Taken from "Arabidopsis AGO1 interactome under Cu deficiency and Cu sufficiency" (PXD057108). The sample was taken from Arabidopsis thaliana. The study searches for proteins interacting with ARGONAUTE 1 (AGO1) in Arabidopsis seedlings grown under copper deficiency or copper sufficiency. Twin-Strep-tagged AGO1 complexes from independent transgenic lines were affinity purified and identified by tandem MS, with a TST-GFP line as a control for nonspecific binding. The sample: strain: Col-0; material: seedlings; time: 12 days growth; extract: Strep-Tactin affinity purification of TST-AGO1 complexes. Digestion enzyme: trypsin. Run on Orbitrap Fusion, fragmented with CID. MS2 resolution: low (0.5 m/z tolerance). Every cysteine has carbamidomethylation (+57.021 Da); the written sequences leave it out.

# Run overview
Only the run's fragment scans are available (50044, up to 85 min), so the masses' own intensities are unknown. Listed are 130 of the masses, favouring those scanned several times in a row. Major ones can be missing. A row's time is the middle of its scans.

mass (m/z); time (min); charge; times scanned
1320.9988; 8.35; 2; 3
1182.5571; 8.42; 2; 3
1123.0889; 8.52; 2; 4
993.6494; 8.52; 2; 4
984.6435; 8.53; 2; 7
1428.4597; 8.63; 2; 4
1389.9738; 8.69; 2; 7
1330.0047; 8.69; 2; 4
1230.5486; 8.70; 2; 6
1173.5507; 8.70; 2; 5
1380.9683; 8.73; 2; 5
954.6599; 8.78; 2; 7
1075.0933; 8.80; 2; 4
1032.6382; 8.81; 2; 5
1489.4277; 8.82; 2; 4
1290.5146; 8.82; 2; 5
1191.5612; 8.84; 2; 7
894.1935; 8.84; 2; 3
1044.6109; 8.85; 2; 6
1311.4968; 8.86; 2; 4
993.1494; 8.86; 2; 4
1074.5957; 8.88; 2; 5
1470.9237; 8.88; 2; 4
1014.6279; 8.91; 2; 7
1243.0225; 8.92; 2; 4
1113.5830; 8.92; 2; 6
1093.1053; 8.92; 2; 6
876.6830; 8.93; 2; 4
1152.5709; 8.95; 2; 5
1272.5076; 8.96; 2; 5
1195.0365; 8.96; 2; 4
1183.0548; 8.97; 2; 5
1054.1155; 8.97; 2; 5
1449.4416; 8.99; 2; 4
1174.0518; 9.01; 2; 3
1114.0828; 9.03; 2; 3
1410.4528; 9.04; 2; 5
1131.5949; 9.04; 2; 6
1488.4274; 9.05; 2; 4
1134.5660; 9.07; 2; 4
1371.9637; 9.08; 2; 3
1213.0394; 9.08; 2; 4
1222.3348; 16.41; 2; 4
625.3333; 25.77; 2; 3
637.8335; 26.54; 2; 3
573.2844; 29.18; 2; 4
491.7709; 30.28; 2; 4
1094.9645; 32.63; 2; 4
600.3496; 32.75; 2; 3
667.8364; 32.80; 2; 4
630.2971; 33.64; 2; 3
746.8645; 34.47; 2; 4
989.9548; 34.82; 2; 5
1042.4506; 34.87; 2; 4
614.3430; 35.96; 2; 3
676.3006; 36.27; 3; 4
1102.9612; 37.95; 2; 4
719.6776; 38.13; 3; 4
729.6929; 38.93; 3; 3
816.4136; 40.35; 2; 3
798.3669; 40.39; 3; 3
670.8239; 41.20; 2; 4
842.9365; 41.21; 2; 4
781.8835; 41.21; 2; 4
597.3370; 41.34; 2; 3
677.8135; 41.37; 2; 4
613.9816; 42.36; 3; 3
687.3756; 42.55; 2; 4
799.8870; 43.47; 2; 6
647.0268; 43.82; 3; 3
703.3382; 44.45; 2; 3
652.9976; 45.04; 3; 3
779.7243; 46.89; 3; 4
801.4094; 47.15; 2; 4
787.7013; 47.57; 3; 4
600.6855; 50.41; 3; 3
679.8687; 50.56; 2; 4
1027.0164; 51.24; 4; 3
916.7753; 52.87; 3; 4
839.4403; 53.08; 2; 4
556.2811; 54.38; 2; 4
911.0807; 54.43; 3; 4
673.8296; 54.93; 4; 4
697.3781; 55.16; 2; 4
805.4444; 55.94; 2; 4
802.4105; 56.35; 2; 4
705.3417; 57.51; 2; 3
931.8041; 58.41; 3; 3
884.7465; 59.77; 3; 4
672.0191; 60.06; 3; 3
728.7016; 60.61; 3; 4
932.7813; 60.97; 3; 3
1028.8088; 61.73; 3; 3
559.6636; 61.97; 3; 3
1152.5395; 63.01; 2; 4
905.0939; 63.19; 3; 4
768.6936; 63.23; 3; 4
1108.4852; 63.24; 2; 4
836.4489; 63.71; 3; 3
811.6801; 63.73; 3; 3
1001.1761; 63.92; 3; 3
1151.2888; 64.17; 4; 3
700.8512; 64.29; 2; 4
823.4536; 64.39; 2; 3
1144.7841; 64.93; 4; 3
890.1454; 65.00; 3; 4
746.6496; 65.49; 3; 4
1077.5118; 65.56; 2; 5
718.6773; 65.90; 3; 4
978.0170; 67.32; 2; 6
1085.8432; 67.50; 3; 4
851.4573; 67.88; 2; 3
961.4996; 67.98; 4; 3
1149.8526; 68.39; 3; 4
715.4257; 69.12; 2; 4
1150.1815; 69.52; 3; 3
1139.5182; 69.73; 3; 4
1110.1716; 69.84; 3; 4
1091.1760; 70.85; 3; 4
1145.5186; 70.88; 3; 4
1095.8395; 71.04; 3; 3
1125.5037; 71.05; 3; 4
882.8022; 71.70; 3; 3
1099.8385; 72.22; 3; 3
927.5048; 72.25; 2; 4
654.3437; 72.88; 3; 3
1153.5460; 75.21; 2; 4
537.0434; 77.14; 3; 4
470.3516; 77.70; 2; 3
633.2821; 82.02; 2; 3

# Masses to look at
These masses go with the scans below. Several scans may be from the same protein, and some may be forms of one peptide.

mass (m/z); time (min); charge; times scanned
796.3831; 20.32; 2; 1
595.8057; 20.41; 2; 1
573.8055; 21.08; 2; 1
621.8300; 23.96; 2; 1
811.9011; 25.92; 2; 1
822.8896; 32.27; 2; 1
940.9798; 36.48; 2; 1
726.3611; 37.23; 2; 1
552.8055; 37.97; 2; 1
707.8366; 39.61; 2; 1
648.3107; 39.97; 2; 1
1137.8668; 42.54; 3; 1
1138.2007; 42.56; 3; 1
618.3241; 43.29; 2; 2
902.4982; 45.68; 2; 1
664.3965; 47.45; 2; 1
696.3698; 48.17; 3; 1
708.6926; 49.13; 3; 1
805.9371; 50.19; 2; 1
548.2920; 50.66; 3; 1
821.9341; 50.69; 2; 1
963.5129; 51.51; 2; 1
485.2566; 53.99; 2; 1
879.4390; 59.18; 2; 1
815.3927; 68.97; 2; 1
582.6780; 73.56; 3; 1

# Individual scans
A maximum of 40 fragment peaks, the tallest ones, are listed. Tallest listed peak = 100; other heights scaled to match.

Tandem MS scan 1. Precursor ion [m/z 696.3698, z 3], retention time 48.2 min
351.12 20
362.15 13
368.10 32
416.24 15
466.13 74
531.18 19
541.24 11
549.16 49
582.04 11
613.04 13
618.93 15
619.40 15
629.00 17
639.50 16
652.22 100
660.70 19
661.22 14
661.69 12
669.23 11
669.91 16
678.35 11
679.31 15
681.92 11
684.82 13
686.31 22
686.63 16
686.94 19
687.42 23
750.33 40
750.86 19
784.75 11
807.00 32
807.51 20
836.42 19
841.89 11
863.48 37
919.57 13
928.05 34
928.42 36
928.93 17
Possible identities:
- TMELLKDREQALQDQLR	99%
Source protein: Protein CASP (CASP, Q9LS42)
Identified fragments: y12^2 (750.33) | y14^2 (863.48) | y15^2 (928.42) | y13^2 (807.00) | y11^2 (686.31) | b14^2 (836.42) | y4 (531.18) | y10^2 (629.00) | y3 (416.24) | b3 (362.15)

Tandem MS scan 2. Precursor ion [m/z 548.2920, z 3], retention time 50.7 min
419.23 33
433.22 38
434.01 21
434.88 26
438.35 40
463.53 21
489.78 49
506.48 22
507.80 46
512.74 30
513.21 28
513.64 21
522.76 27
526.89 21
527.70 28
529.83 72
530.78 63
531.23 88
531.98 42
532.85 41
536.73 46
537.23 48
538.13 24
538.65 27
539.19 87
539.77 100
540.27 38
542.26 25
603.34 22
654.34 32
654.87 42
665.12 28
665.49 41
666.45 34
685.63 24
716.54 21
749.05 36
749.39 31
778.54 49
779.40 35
Possible identities:
- AKFGENAFLNIYQK	90%
Source protein: Protein CASP (CASP, Q9LS42)
Identified fragments: b9^2 (489.78) | y6 (778.54) | y5 (665.49) | y3 (438.35) | b8^2 (433.22) | b13^2 (749.05) | b11^2 (603.34) | y7^2 (463.53)

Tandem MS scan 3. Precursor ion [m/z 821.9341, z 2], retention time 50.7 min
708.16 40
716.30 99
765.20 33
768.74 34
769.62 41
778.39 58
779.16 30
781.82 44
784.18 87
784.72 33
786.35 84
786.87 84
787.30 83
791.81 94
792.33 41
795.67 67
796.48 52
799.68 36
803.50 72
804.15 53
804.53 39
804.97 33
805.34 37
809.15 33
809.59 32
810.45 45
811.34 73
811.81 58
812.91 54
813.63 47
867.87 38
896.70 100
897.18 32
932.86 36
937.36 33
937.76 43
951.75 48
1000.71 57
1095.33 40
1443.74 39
Possible identities:
- AKFGENAFLNIYQK	60%
Source protein: Protein CASP (CASP, Q9LS42), if the peptide is right
Identified fragments: y6 (778.39) | y12 (1443.74)

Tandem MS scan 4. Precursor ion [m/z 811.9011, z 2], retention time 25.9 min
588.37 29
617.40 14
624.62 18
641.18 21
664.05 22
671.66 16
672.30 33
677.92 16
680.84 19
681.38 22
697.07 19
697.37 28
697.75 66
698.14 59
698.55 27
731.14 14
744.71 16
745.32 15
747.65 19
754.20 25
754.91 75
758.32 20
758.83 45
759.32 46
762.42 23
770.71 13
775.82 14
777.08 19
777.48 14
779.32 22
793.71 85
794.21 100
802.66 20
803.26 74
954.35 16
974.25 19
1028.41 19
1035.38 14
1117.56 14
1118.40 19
Possible identities:
- YVQDYNHDKVVSR	90%
Source protein: Protein CASP (CASP, Q9LS42)
Identified fragments: prec-H2O^2 (803.26) | y5 (588.37) | y11^2 (680.84) | y8 (954.35) | y9 (1117.56) | b8 (1035.38)

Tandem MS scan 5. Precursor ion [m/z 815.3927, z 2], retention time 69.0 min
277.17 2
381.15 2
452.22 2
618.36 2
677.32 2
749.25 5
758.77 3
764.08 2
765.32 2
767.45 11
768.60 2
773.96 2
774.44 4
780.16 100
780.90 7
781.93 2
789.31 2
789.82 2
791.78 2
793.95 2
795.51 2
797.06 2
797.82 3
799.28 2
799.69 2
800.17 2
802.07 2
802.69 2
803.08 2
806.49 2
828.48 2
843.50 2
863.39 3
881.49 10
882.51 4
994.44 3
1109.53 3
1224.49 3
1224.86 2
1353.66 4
Possible identities:
- IYEDDINPFAAFSK	99%
Source protein: Protein CASP (CASP, Q9LS42)
Identified fragments: y7 (767.45) | y8 (881.49) | b6 (749.25) | y12 (1353.66) | y8 M+1 (882.51) | y13^2 (758.77) | y11 (1224.49) | y9 (994.44) | y10 (1109.53) | y4 (452.22) | y12^2 (677.32) | y7 M+1 (768.60) | b5-H2O (618.36) | b2 (277.17)

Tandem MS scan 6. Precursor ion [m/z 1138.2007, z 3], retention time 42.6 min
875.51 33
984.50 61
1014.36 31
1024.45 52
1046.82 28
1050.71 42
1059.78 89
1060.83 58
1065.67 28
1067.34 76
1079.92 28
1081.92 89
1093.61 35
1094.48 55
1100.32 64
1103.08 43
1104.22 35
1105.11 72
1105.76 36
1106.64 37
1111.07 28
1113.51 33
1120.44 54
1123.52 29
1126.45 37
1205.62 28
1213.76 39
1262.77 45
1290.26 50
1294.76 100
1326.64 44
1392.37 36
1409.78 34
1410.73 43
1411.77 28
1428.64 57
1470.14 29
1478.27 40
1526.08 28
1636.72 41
Possible identities:
- SQLQTANEDTDNKKSDNIDSNSMLENSLTAK as its M+1 isotope	85%
Source protein: Protein CASP (CASP, Q9LS42)
Identified fragments: y12 (1294.76) | b19^2 (1059.78) | y20^2 (1105.11) | b20^2 (1103.08) | y15 (1636.72) | y27^2 (1478.27) | y25^2 (1392.37) | y10 (1093.61) | y13 (1409.78) | y8 (875.51) | b29^3 (1065.67)

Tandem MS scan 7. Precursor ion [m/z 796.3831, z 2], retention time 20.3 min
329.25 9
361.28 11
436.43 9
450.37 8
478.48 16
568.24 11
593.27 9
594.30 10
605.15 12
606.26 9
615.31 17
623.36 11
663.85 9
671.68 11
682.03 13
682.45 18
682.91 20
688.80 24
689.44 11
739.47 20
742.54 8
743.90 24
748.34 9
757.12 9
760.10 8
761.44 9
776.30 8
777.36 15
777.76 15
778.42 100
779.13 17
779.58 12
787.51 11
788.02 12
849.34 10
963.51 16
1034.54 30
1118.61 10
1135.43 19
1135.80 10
Possible identities:
- SQLQTANEDTDNKK	99%
Source protein: Protein CASP (CASP, Q9LS42)
Identified fragments: y9 (1034.54) | y12^2 (688.80) | y10 (1135.43) | y8 (963.51) | y5 (605.15) | prec-H2O^2 (787.51) | y10^2 (568.24) | y7 (849.34) | b3 (329.25)

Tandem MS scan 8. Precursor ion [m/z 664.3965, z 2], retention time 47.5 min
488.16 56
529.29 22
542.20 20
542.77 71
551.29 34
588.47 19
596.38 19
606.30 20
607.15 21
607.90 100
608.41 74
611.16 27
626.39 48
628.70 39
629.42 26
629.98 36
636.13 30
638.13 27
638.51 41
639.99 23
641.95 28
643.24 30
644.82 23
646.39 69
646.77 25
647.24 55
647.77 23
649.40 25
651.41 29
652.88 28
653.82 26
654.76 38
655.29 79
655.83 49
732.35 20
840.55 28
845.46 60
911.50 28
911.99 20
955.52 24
Possible identities:
- LIQKLEDDILK	99%
Source protein: Protein CASP (CASP, Q9LS42)
Identified fragments: y10^2 (607.90) | prec-H2O^2 (655.29) | y7 (845.46) | y4 (488.16) | y9^2 (551.29) | b7 (840.55) | b8 (955.52) | y6 (732.35) | b5 (596.38)

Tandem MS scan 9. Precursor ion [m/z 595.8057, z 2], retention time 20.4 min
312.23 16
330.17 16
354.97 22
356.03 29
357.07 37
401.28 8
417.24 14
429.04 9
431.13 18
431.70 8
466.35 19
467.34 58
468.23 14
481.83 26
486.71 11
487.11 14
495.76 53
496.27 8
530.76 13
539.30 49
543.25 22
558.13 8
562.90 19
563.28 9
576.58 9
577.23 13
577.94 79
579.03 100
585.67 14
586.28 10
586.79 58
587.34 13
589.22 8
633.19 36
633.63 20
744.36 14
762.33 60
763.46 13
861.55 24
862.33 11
Possible identities:
- LSEVESENRK	99%
Source protein: Protein CASP (CASP, Q9LS42)
Identified fragments: y6 (762.33) | prec-H2O^2 (586.79) | y8^2 (495.76) | y9^2 (539.30) | y5 (633.19) | y7 (861.55) | b3 (330.17) | b3-H2O (312.23) | y3 (417.24) | y6-H2O (744.36) | y6 M+1 (763.46) | b4 (429.04) | a4 (401.28) | b5 (558.13)

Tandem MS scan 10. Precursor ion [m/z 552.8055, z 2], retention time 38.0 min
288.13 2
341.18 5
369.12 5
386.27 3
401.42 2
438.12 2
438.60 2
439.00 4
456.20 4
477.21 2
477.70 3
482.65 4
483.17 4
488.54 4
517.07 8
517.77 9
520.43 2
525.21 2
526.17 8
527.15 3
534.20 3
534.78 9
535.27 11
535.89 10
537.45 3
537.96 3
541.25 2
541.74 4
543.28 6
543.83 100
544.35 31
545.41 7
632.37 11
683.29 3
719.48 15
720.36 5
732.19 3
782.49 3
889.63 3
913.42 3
Possible identities:
- QSGLSSGSLIR	99%
Source protein: Snurportin-1 (At4g24880, Q93ZD6)
Identified fragments: prec-H2O^2 (543.83) | y7 (719.48) | y6 (632.37) | b6-NH3 (543.28) | y7 M+1 (720.36) | b5-NH3 (456.20) | b4 (386.27) | y9 (889.63) | b10-NH3 (913.42) | y3 (401.42) | y2 (288.13)

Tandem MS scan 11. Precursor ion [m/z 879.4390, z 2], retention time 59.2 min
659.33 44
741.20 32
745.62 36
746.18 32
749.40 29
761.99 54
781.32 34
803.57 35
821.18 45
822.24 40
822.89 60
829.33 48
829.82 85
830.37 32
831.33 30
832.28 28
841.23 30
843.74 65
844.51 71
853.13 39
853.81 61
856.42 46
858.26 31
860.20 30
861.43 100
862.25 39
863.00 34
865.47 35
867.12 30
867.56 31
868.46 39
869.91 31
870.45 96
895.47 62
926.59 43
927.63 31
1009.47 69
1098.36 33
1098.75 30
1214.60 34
Against scan 5, the neutral mass is about 128.09 Da heavier. Recurring here: that scan's b6. Shifted by that mass, divided by the ion's charge: that scan's y7 to 895.47 (y8 here), y8 to 1009.47 (y9 here), y13^2 to 822.89 (y14^2 here).
Possible identities:
- IYEDDINPFAAFSKK	90%
Source protein: Protein CASP (CASP, Q9LS42)
Identified fragments: prec-H2O^2 (870.45) | y9 (1009.47) | y8 (895.47) | y14^2 (822.89) | b6 (749.40)

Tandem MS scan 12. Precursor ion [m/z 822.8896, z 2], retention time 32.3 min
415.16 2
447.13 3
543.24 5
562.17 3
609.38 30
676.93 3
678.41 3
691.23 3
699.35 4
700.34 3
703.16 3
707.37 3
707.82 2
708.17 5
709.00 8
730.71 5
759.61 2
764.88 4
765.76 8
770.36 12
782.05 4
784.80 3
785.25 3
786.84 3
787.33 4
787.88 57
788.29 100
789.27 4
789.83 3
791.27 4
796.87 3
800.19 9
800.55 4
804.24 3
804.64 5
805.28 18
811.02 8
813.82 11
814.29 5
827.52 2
Possible identities:
- LAETGACDPPSVYHK	90%
Source protein: Snurportin-1 (At4g24880, Q93ZD6)
Identified fragments: prec-H2O^2 (813.82) | b8-H2O (800.19) | b6 (543.24) | y3 (447.13) | b7 (703.16) | y7 (827.52) | b4 (415.16)

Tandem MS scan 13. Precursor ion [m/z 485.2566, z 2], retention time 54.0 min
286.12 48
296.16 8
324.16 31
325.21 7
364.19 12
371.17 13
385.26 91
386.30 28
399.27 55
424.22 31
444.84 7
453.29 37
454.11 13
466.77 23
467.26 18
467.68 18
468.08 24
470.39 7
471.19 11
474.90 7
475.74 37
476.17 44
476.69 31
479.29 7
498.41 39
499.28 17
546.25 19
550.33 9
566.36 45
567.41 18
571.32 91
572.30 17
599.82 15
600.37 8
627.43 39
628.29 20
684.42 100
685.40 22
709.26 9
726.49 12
Possible identities:
- DGLLFYNK	99%
Source protein: Snurportin-1 (At4g24880, Q93ZD6)
Identified fragments: y5 (684.42) | y4 (571.32) | b4 (399.27) | b3 (286.12) | prec-H2O^2 (476.17) | y3 (424.22) | y5 M+1 (685.40) | b5 (546.25) | y4 M+1 (572.30) | b6 (709.26)

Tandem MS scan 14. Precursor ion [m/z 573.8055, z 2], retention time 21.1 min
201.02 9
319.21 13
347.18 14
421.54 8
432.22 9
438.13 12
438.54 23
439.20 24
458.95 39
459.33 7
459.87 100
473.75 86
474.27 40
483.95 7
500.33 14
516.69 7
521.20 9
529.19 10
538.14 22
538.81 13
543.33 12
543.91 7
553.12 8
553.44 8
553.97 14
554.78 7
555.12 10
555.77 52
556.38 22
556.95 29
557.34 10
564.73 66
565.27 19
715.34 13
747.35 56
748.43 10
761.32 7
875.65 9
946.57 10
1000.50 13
Possible identities:
- AEAKGEELTAK	99%
Source protein: Protein CASP (CASP, Q9LS42)
Identified fragments: y9^2 (473.75) | prec-H2O^2 (564.73) | y7 (747.35) | b5-H2O (439.20) | y8^2 (438.54) | b7 (715.34) | b10 (1000.50) | y3 (319.21) | y5-H2O (543.33) | y9 (946.57) | y7 M+1 (748.43) | y4 (432.22) | b2 (201.02)

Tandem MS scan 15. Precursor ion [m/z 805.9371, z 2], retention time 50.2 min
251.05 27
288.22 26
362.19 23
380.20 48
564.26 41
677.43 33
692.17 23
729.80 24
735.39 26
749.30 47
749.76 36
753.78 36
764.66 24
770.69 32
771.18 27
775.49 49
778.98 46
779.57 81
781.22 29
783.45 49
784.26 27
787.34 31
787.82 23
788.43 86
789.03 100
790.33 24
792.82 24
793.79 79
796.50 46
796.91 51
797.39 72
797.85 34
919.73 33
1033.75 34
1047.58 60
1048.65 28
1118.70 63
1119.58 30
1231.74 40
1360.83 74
Possible identities:
- LHELAQNQLFELR	99%
Source protein: Protein CASP (CASP, Q9LS42)
Identified fragments: b7-H2O or y6-NH3 (788.43) | y11 (1360.83) | prec-H2O^2 (797.39) | y9 (1118.70) | y8 (1047.58) | b3 (380.20) | y12^2 (749.30) | y4 or b5 (564.26) | y10 (1231.74) | y5 (677.43) | y7 (919.73) | y9 M+1 (1119.58) | y8 M+1 (1048.65) | b2 (251.05) | y2 (288.22) | b3-H2O (362.19) | b6 (692.17)

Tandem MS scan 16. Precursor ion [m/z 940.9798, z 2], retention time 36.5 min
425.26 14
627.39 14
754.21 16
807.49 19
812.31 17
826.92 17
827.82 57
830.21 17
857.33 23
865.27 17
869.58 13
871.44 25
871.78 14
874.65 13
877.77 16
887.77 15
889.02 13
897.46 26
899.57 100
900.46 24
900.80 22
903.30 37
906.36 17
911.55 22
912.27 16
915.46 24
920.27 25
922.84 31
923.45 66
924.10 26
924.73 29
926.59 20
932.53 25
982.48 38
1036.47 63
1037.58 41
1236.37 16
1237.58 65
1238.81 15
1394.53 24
Possible identities:
- GSNVSTVAEHPQGEILSR	90%
Source protein: Protein MEI2-like 4 (ML4, Q9LYN7)
Identified fragments: y8 (899.57) | y9 (1036.47) | y9 M+1 (1037.58) | b10 (982.48) | y8 M+1 (900.46) | y15^2 (812.31) | b7-H2O (627.39)

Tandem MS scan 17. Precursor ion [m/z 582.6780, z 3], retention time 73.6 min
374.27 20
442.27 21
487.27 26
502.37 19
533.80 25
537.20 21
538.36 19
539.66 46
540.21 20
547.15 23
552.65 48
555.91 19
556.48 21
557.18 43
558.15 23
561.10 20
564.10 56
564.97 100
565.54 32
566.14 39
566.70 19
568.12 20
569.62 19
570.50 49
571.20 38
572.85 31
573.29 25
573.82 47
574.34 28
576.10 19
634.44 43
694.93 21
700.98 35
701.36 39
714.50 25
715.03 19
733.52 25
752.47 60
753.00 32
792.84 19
Possible identities:
- [+42.0106]-SLDTVDKLVVFLAKR	99%
Source protein: Peroxisomal membrane protein 11B (PEX11B, Q9STY0)
Identified fragments: y13^2 (752.47) | y5 (634.44) | b10^2 (557.18) | y4 (487.27) | y6 (733.52) | y12^2 (694.93) | y9^2 (537.20) | y3 (374.27)

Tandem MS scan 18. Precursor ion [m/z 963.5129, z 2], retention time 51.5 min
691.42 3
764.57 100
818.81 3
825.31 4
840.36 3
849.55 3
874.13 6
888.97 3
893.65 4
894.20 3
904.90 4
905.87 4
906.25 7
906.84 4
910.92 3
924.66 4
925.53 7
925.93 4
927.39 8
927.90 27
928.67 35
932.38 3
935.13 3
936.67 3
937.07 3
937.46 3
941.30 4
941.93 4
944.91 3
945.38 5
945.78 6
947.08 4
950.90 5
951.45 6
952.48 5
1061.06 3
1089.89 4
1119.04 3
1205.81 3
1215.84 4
Possible identities:
- LGIDPPKGVLCYGPPGTGK	55%
Source protein: 26S proteasome regulatory subunit 7 homolog A (RPT1A, Q9SSB5), if the peptide is right
Identified fragments: y15^2 (764.57)

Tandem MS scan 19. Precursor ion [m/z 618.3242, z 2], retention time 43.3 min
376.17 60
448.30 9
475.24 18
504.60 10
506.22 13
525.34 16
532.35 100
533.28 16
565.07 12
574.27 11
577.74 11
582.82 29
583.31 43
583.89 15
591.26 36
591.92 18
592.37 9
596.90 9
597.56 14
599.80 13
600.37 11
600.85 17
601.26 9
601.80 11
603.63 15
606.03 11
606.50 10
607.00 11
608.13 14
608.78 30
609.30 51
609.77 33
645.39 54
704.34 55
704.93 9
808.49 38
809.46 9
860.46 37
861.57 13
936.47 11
Possible identities:
- ADLQYIGVSNR	99%
Source protein: Snurportin-1 (At4g24880, Q93ZD6)
Identified fragments: y5 (532.35) | y3 (376.17) | b6 (704.34) | y6 (645.39) | prec-H2O^2 (609.30) | y7 (808.49) | b8 (860.46) | b5 (591.26) | y10^2 (582.82) | y4 (475.24) | y5 M+1 (533.28) | y9^2 (525.34) | b8 M+1 (861.57) | b5-NH3 (574.27) | y8 (936.47) | y7 M+1 (809.46)

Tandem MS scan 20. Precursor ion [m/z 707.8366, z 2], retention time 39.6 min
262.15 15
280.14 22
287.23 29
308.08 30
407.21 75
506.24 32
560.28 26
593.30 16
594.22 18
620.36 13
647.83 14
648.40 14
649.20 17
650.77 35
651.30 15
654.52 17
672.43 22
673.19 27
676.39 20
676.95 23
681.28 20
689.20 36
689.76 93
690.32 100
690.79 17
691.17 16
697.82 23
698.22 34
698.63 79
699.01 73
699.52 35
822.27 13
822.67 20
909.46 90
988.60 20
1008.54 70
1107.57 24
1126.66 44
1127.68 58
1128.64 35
Possible identities:
- CFVVSSDGTTVSR	99%
Source protein: Snurportin-1 (At4g24880, Q93ZD6)
Identified fragments: y9 (909.46) | prec-H2O^2 (698.63) | b3 (407.21) | y10 (1008.54) | b4 (506.24) | b2 (308.08) | y11 (1107.57) | a2 (280.14) | b5 (593.30) | y2 (262.15) | y6 (620.36) | y8 (822.27)

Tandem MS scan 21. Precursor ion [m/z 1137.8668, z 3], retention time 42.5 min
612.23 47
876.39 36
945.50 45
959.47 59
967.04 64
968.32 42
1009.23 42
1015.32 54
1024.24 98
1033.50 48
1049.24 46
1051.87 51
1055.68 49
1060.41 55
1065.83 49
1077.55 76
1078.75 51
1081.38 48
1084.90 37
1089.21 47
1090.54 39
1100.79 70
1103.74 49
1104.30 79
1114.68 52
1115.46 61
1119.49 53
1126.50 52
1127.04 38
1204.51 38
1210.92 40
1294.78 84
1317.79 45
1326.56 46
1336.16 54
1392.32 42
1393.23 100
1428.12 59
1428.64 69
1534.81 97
Possible identities:
- SQLQTANEDTDNKKSDNIDSNSMLENSLTAK	60%
Source protein: Protein CASP (CASP, Q9LS42), if the peptide is right
Identified fragments: y12 (1294.78) | y26^2 (1428.12) | b17^2 (945.50) | y25^2 (1392.32) | y16^2 (876.39)

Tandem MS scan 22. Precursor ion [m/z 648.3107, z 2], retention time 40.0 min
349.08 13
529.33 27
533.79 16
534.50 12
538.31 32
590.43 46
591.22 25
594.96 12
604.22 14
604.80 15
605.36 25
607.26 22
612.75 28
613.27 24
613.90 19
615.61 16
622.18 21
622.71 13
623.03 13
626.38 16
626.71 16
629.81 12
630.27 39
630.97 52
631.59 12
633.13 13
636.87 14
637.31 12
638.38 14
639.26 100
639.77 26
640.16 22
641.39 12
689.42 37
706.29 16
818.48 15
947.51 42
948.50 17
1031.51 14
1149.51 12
Possible identities:
- GYQEEVDNITK	99%
Source protein: Protein CASP (CASP, Q9LS42)
Identified fragments: prec-H2O^2 (639.26) | y5 (590.43) | y8 (947.51) | y6 (689.42) | y9^2 (538.31) | b5 (607.26) | y8 M+1 (948.50) | b6 (706.29) | y7 (818.48) | b9-NH3 (1031.51) | b3 (349.08) | b10 (1149.51)

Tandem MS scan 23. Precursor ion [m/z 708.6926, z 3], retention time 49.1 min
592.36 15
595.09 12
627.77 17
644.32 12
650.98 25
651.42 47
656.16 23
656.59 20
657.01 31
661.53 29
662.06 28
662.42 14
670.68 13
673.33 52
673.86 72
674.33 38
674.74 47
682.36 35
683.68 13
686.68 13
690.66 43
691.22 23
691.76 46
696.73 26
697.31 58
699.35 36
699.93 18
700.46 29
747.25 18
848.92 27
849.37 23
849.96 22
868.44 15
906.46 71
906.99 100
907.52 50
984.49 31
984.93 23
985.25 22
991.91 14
Possible identities:
- GVGVDGFNGGVIGSPINQGSHR	60%
Source protein: Protein MEI2-like 4 (ML4, Q9LYN7), if the peptide is right
Identified fragments: y18^2 (906.46) | y20^3 or b15^2 (657.01) | y20^2 (984.49) | y13^2 (661.53) | y17^2 (848.92) | y15^2 (747.25)

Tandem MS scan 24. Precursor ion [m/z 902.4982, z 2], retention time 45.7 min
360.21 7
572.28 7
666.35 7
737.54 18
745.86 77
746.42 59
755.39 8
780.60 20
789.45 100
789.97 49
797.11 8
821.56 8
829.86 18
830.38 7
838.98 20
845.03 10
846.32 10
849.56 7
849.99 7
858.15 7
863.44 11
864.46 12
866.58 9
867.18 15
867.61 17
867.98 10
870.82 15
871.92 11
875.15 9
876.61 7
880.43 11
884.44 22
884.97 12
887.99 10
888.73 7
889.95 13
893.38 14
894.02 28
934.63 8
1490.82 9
Possible identities:
- IISPNTEDAKYVINVK	99%
Source protein: 26S proteasome regulatory subunit 7 homolog A (RPT1A, Q9SSB5)
Identified fragments: y14^2 (789.45) | y13^2 (745.86) | prec-H2O^2 (893.38) | y7 (863.44) | y15^2 or y7-NH3 (846.32) | y13 (1490.82) | b7 (755.39) | y8 (934.63) | y3 (360.21) | b12^2 (666.35) | y5 (572.28)

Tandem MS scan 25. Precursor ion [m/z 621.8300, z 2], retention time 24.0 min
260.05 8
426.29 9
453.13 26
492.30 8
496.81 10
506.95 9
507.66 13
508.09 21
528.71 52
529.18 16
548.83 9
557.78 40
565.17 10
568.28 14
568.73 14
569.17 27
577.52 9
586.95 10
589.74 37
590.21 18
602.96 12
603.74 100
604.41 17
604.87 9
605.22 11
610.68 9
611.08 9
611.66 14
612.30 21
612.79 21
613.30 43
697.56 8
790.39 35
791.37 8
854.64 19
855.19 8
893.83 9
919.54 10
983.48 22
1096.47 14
Possible identities:
- KMEHEVTQLK	99%
Source protein: Protein CASP (CASP, Q9LS42)
Identified fragments: prec-H2O^2 (613.30) | y9^2 (557.78) | y8 or b8 (983.48) | b4-H2O (508.09) | y7 (854.64) | b9 (1096.47) | b9^2 or y9-H2O^2 (548.83) | b7 (855.19)

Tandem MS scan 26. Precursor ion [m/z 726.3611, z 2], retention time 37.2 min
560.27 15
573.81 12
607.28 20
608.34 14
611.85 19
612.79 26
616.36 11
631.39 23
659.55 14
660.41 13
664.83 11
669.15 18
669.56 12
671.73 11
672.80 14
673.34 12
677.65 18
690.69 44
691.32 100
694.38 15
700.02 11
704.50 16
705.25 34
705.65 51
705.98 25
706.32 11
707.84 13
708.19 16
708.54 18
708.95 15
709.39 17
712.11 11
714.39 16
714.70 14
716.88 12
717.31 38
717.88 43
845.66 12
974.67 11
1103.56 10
Against scan 22, this peptide measures about 156.10 Da heavier. The peaks in common include that scan's b5. Shifted by that mass, divided by the ion's charge: scan 22's y6 to 845.66 (y7 here), y7 to 974.67 (y8 here), y8 to 1103.56 (y9 here), y9^2 to 616.36 (y10^2 here).
Possible identities:
- GYQEEVDNITKR	99%
Source protein: Protein CASP (CASP, Q9LS42)
Identified fragments: prec-H2O^2 (717.31) | y5 (631.39) | b5 (607.28) | y7 (845.66) | y10^2 (616.36) | y8 (974.67) | y9 (1103.56)

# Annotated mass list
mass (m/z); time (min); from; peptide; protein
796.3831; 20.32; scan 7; SQLQTANEDTDNKK; CASP
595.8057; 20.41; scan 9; LSEVESENRK; CASP
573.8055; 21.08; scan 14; AEAKGEELTAK; CASP
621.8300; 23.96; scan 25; KMEHEVTQLK; CASP
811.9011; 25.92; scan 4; YVQDYNHDKVVSR; CASP
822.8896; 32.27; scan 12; LAETGACDPPSVYHK; Snurportin-1 (Q93ZD6)
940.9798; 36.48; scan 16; GSNVSTVAEHPQGEILSR; ML4
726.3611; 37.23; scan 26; GYQEEVDNITKR; CASP
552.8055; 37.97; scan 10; QSGLSSGSLIR; Snurportin-1 (Q93ZD6)
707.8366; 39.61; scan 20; CFVVSSDGTTVSR; Snurportin-1 (Q93ZD6)
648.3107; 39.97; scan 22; GYQEEVDNITK; CASP
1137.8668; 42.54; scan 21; SQLQTANEDTDNKKSDNIDSNSMLENSLTAK (uncertain); CASP, if the peptide is right
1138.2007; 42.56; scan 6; SQLQTANEDTDNKKSDNIDSNSMLENSLTAK as its M+1 isotope; CASP
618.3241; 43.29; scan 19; ADLQYIGVSNR; Snurportin-1 (Q93ZD6)
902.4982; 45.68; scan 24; IISPNTEDAKYVINVK; RPT1A
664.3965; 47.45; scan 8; LIQKLEDDILK; CASP
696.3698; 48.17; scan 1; TMELLKDREQALQDQLR; CASP
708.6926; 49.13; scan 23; GVGVDGFNGGVIGSPINQGSHR (uncertain); ML4, if the peptide is right
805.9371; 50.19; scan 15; LHELAQNQLFELR; CASP
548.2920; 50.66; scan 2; AKFGENAFLNIYQK; CASP
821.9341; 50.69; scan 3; AKFGENAFLNIYQK (uncertain); CASP, if the peptide is right
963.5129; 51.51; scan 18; LGIDPPKGVLCYGPPGTGK (uncertain); RPT1A, if the peptide is right
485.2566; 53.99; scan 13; DGLLFYNK; Snurportin-1 (Q93ZD6)
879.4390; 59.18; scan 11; IYEDDINPFAAFSKK; CASP
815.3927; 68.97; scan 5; IYEDDINPFAAFSK; CASP
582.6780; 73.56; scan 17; [+42.0106]-SLDTVDKLVVFLAKR; PEX11B

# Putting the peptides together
- Scans 1, 2, 4, 5, 6, 7, 8, 9, 11, 14, 15, 22, 25 and 26: 14 peptides of Protein CASP (CASP, Q9LS42). These scans cover residues 91-116, 137-146, 204-220, 232-244, 284-314, 418-427, 440-450, 457-467, 562-574 and 598-612 of its 689 residues. Scans 3 and 21 may belong here too.
- Scans 10, 12, 13, 19 and 20: 5 peptides of Snurportin-1 (At4g24880, Q93ZD6). These scans cover residues 128-140, 213-227, 256-263, 332-342 and 360-370 of its 417 residues.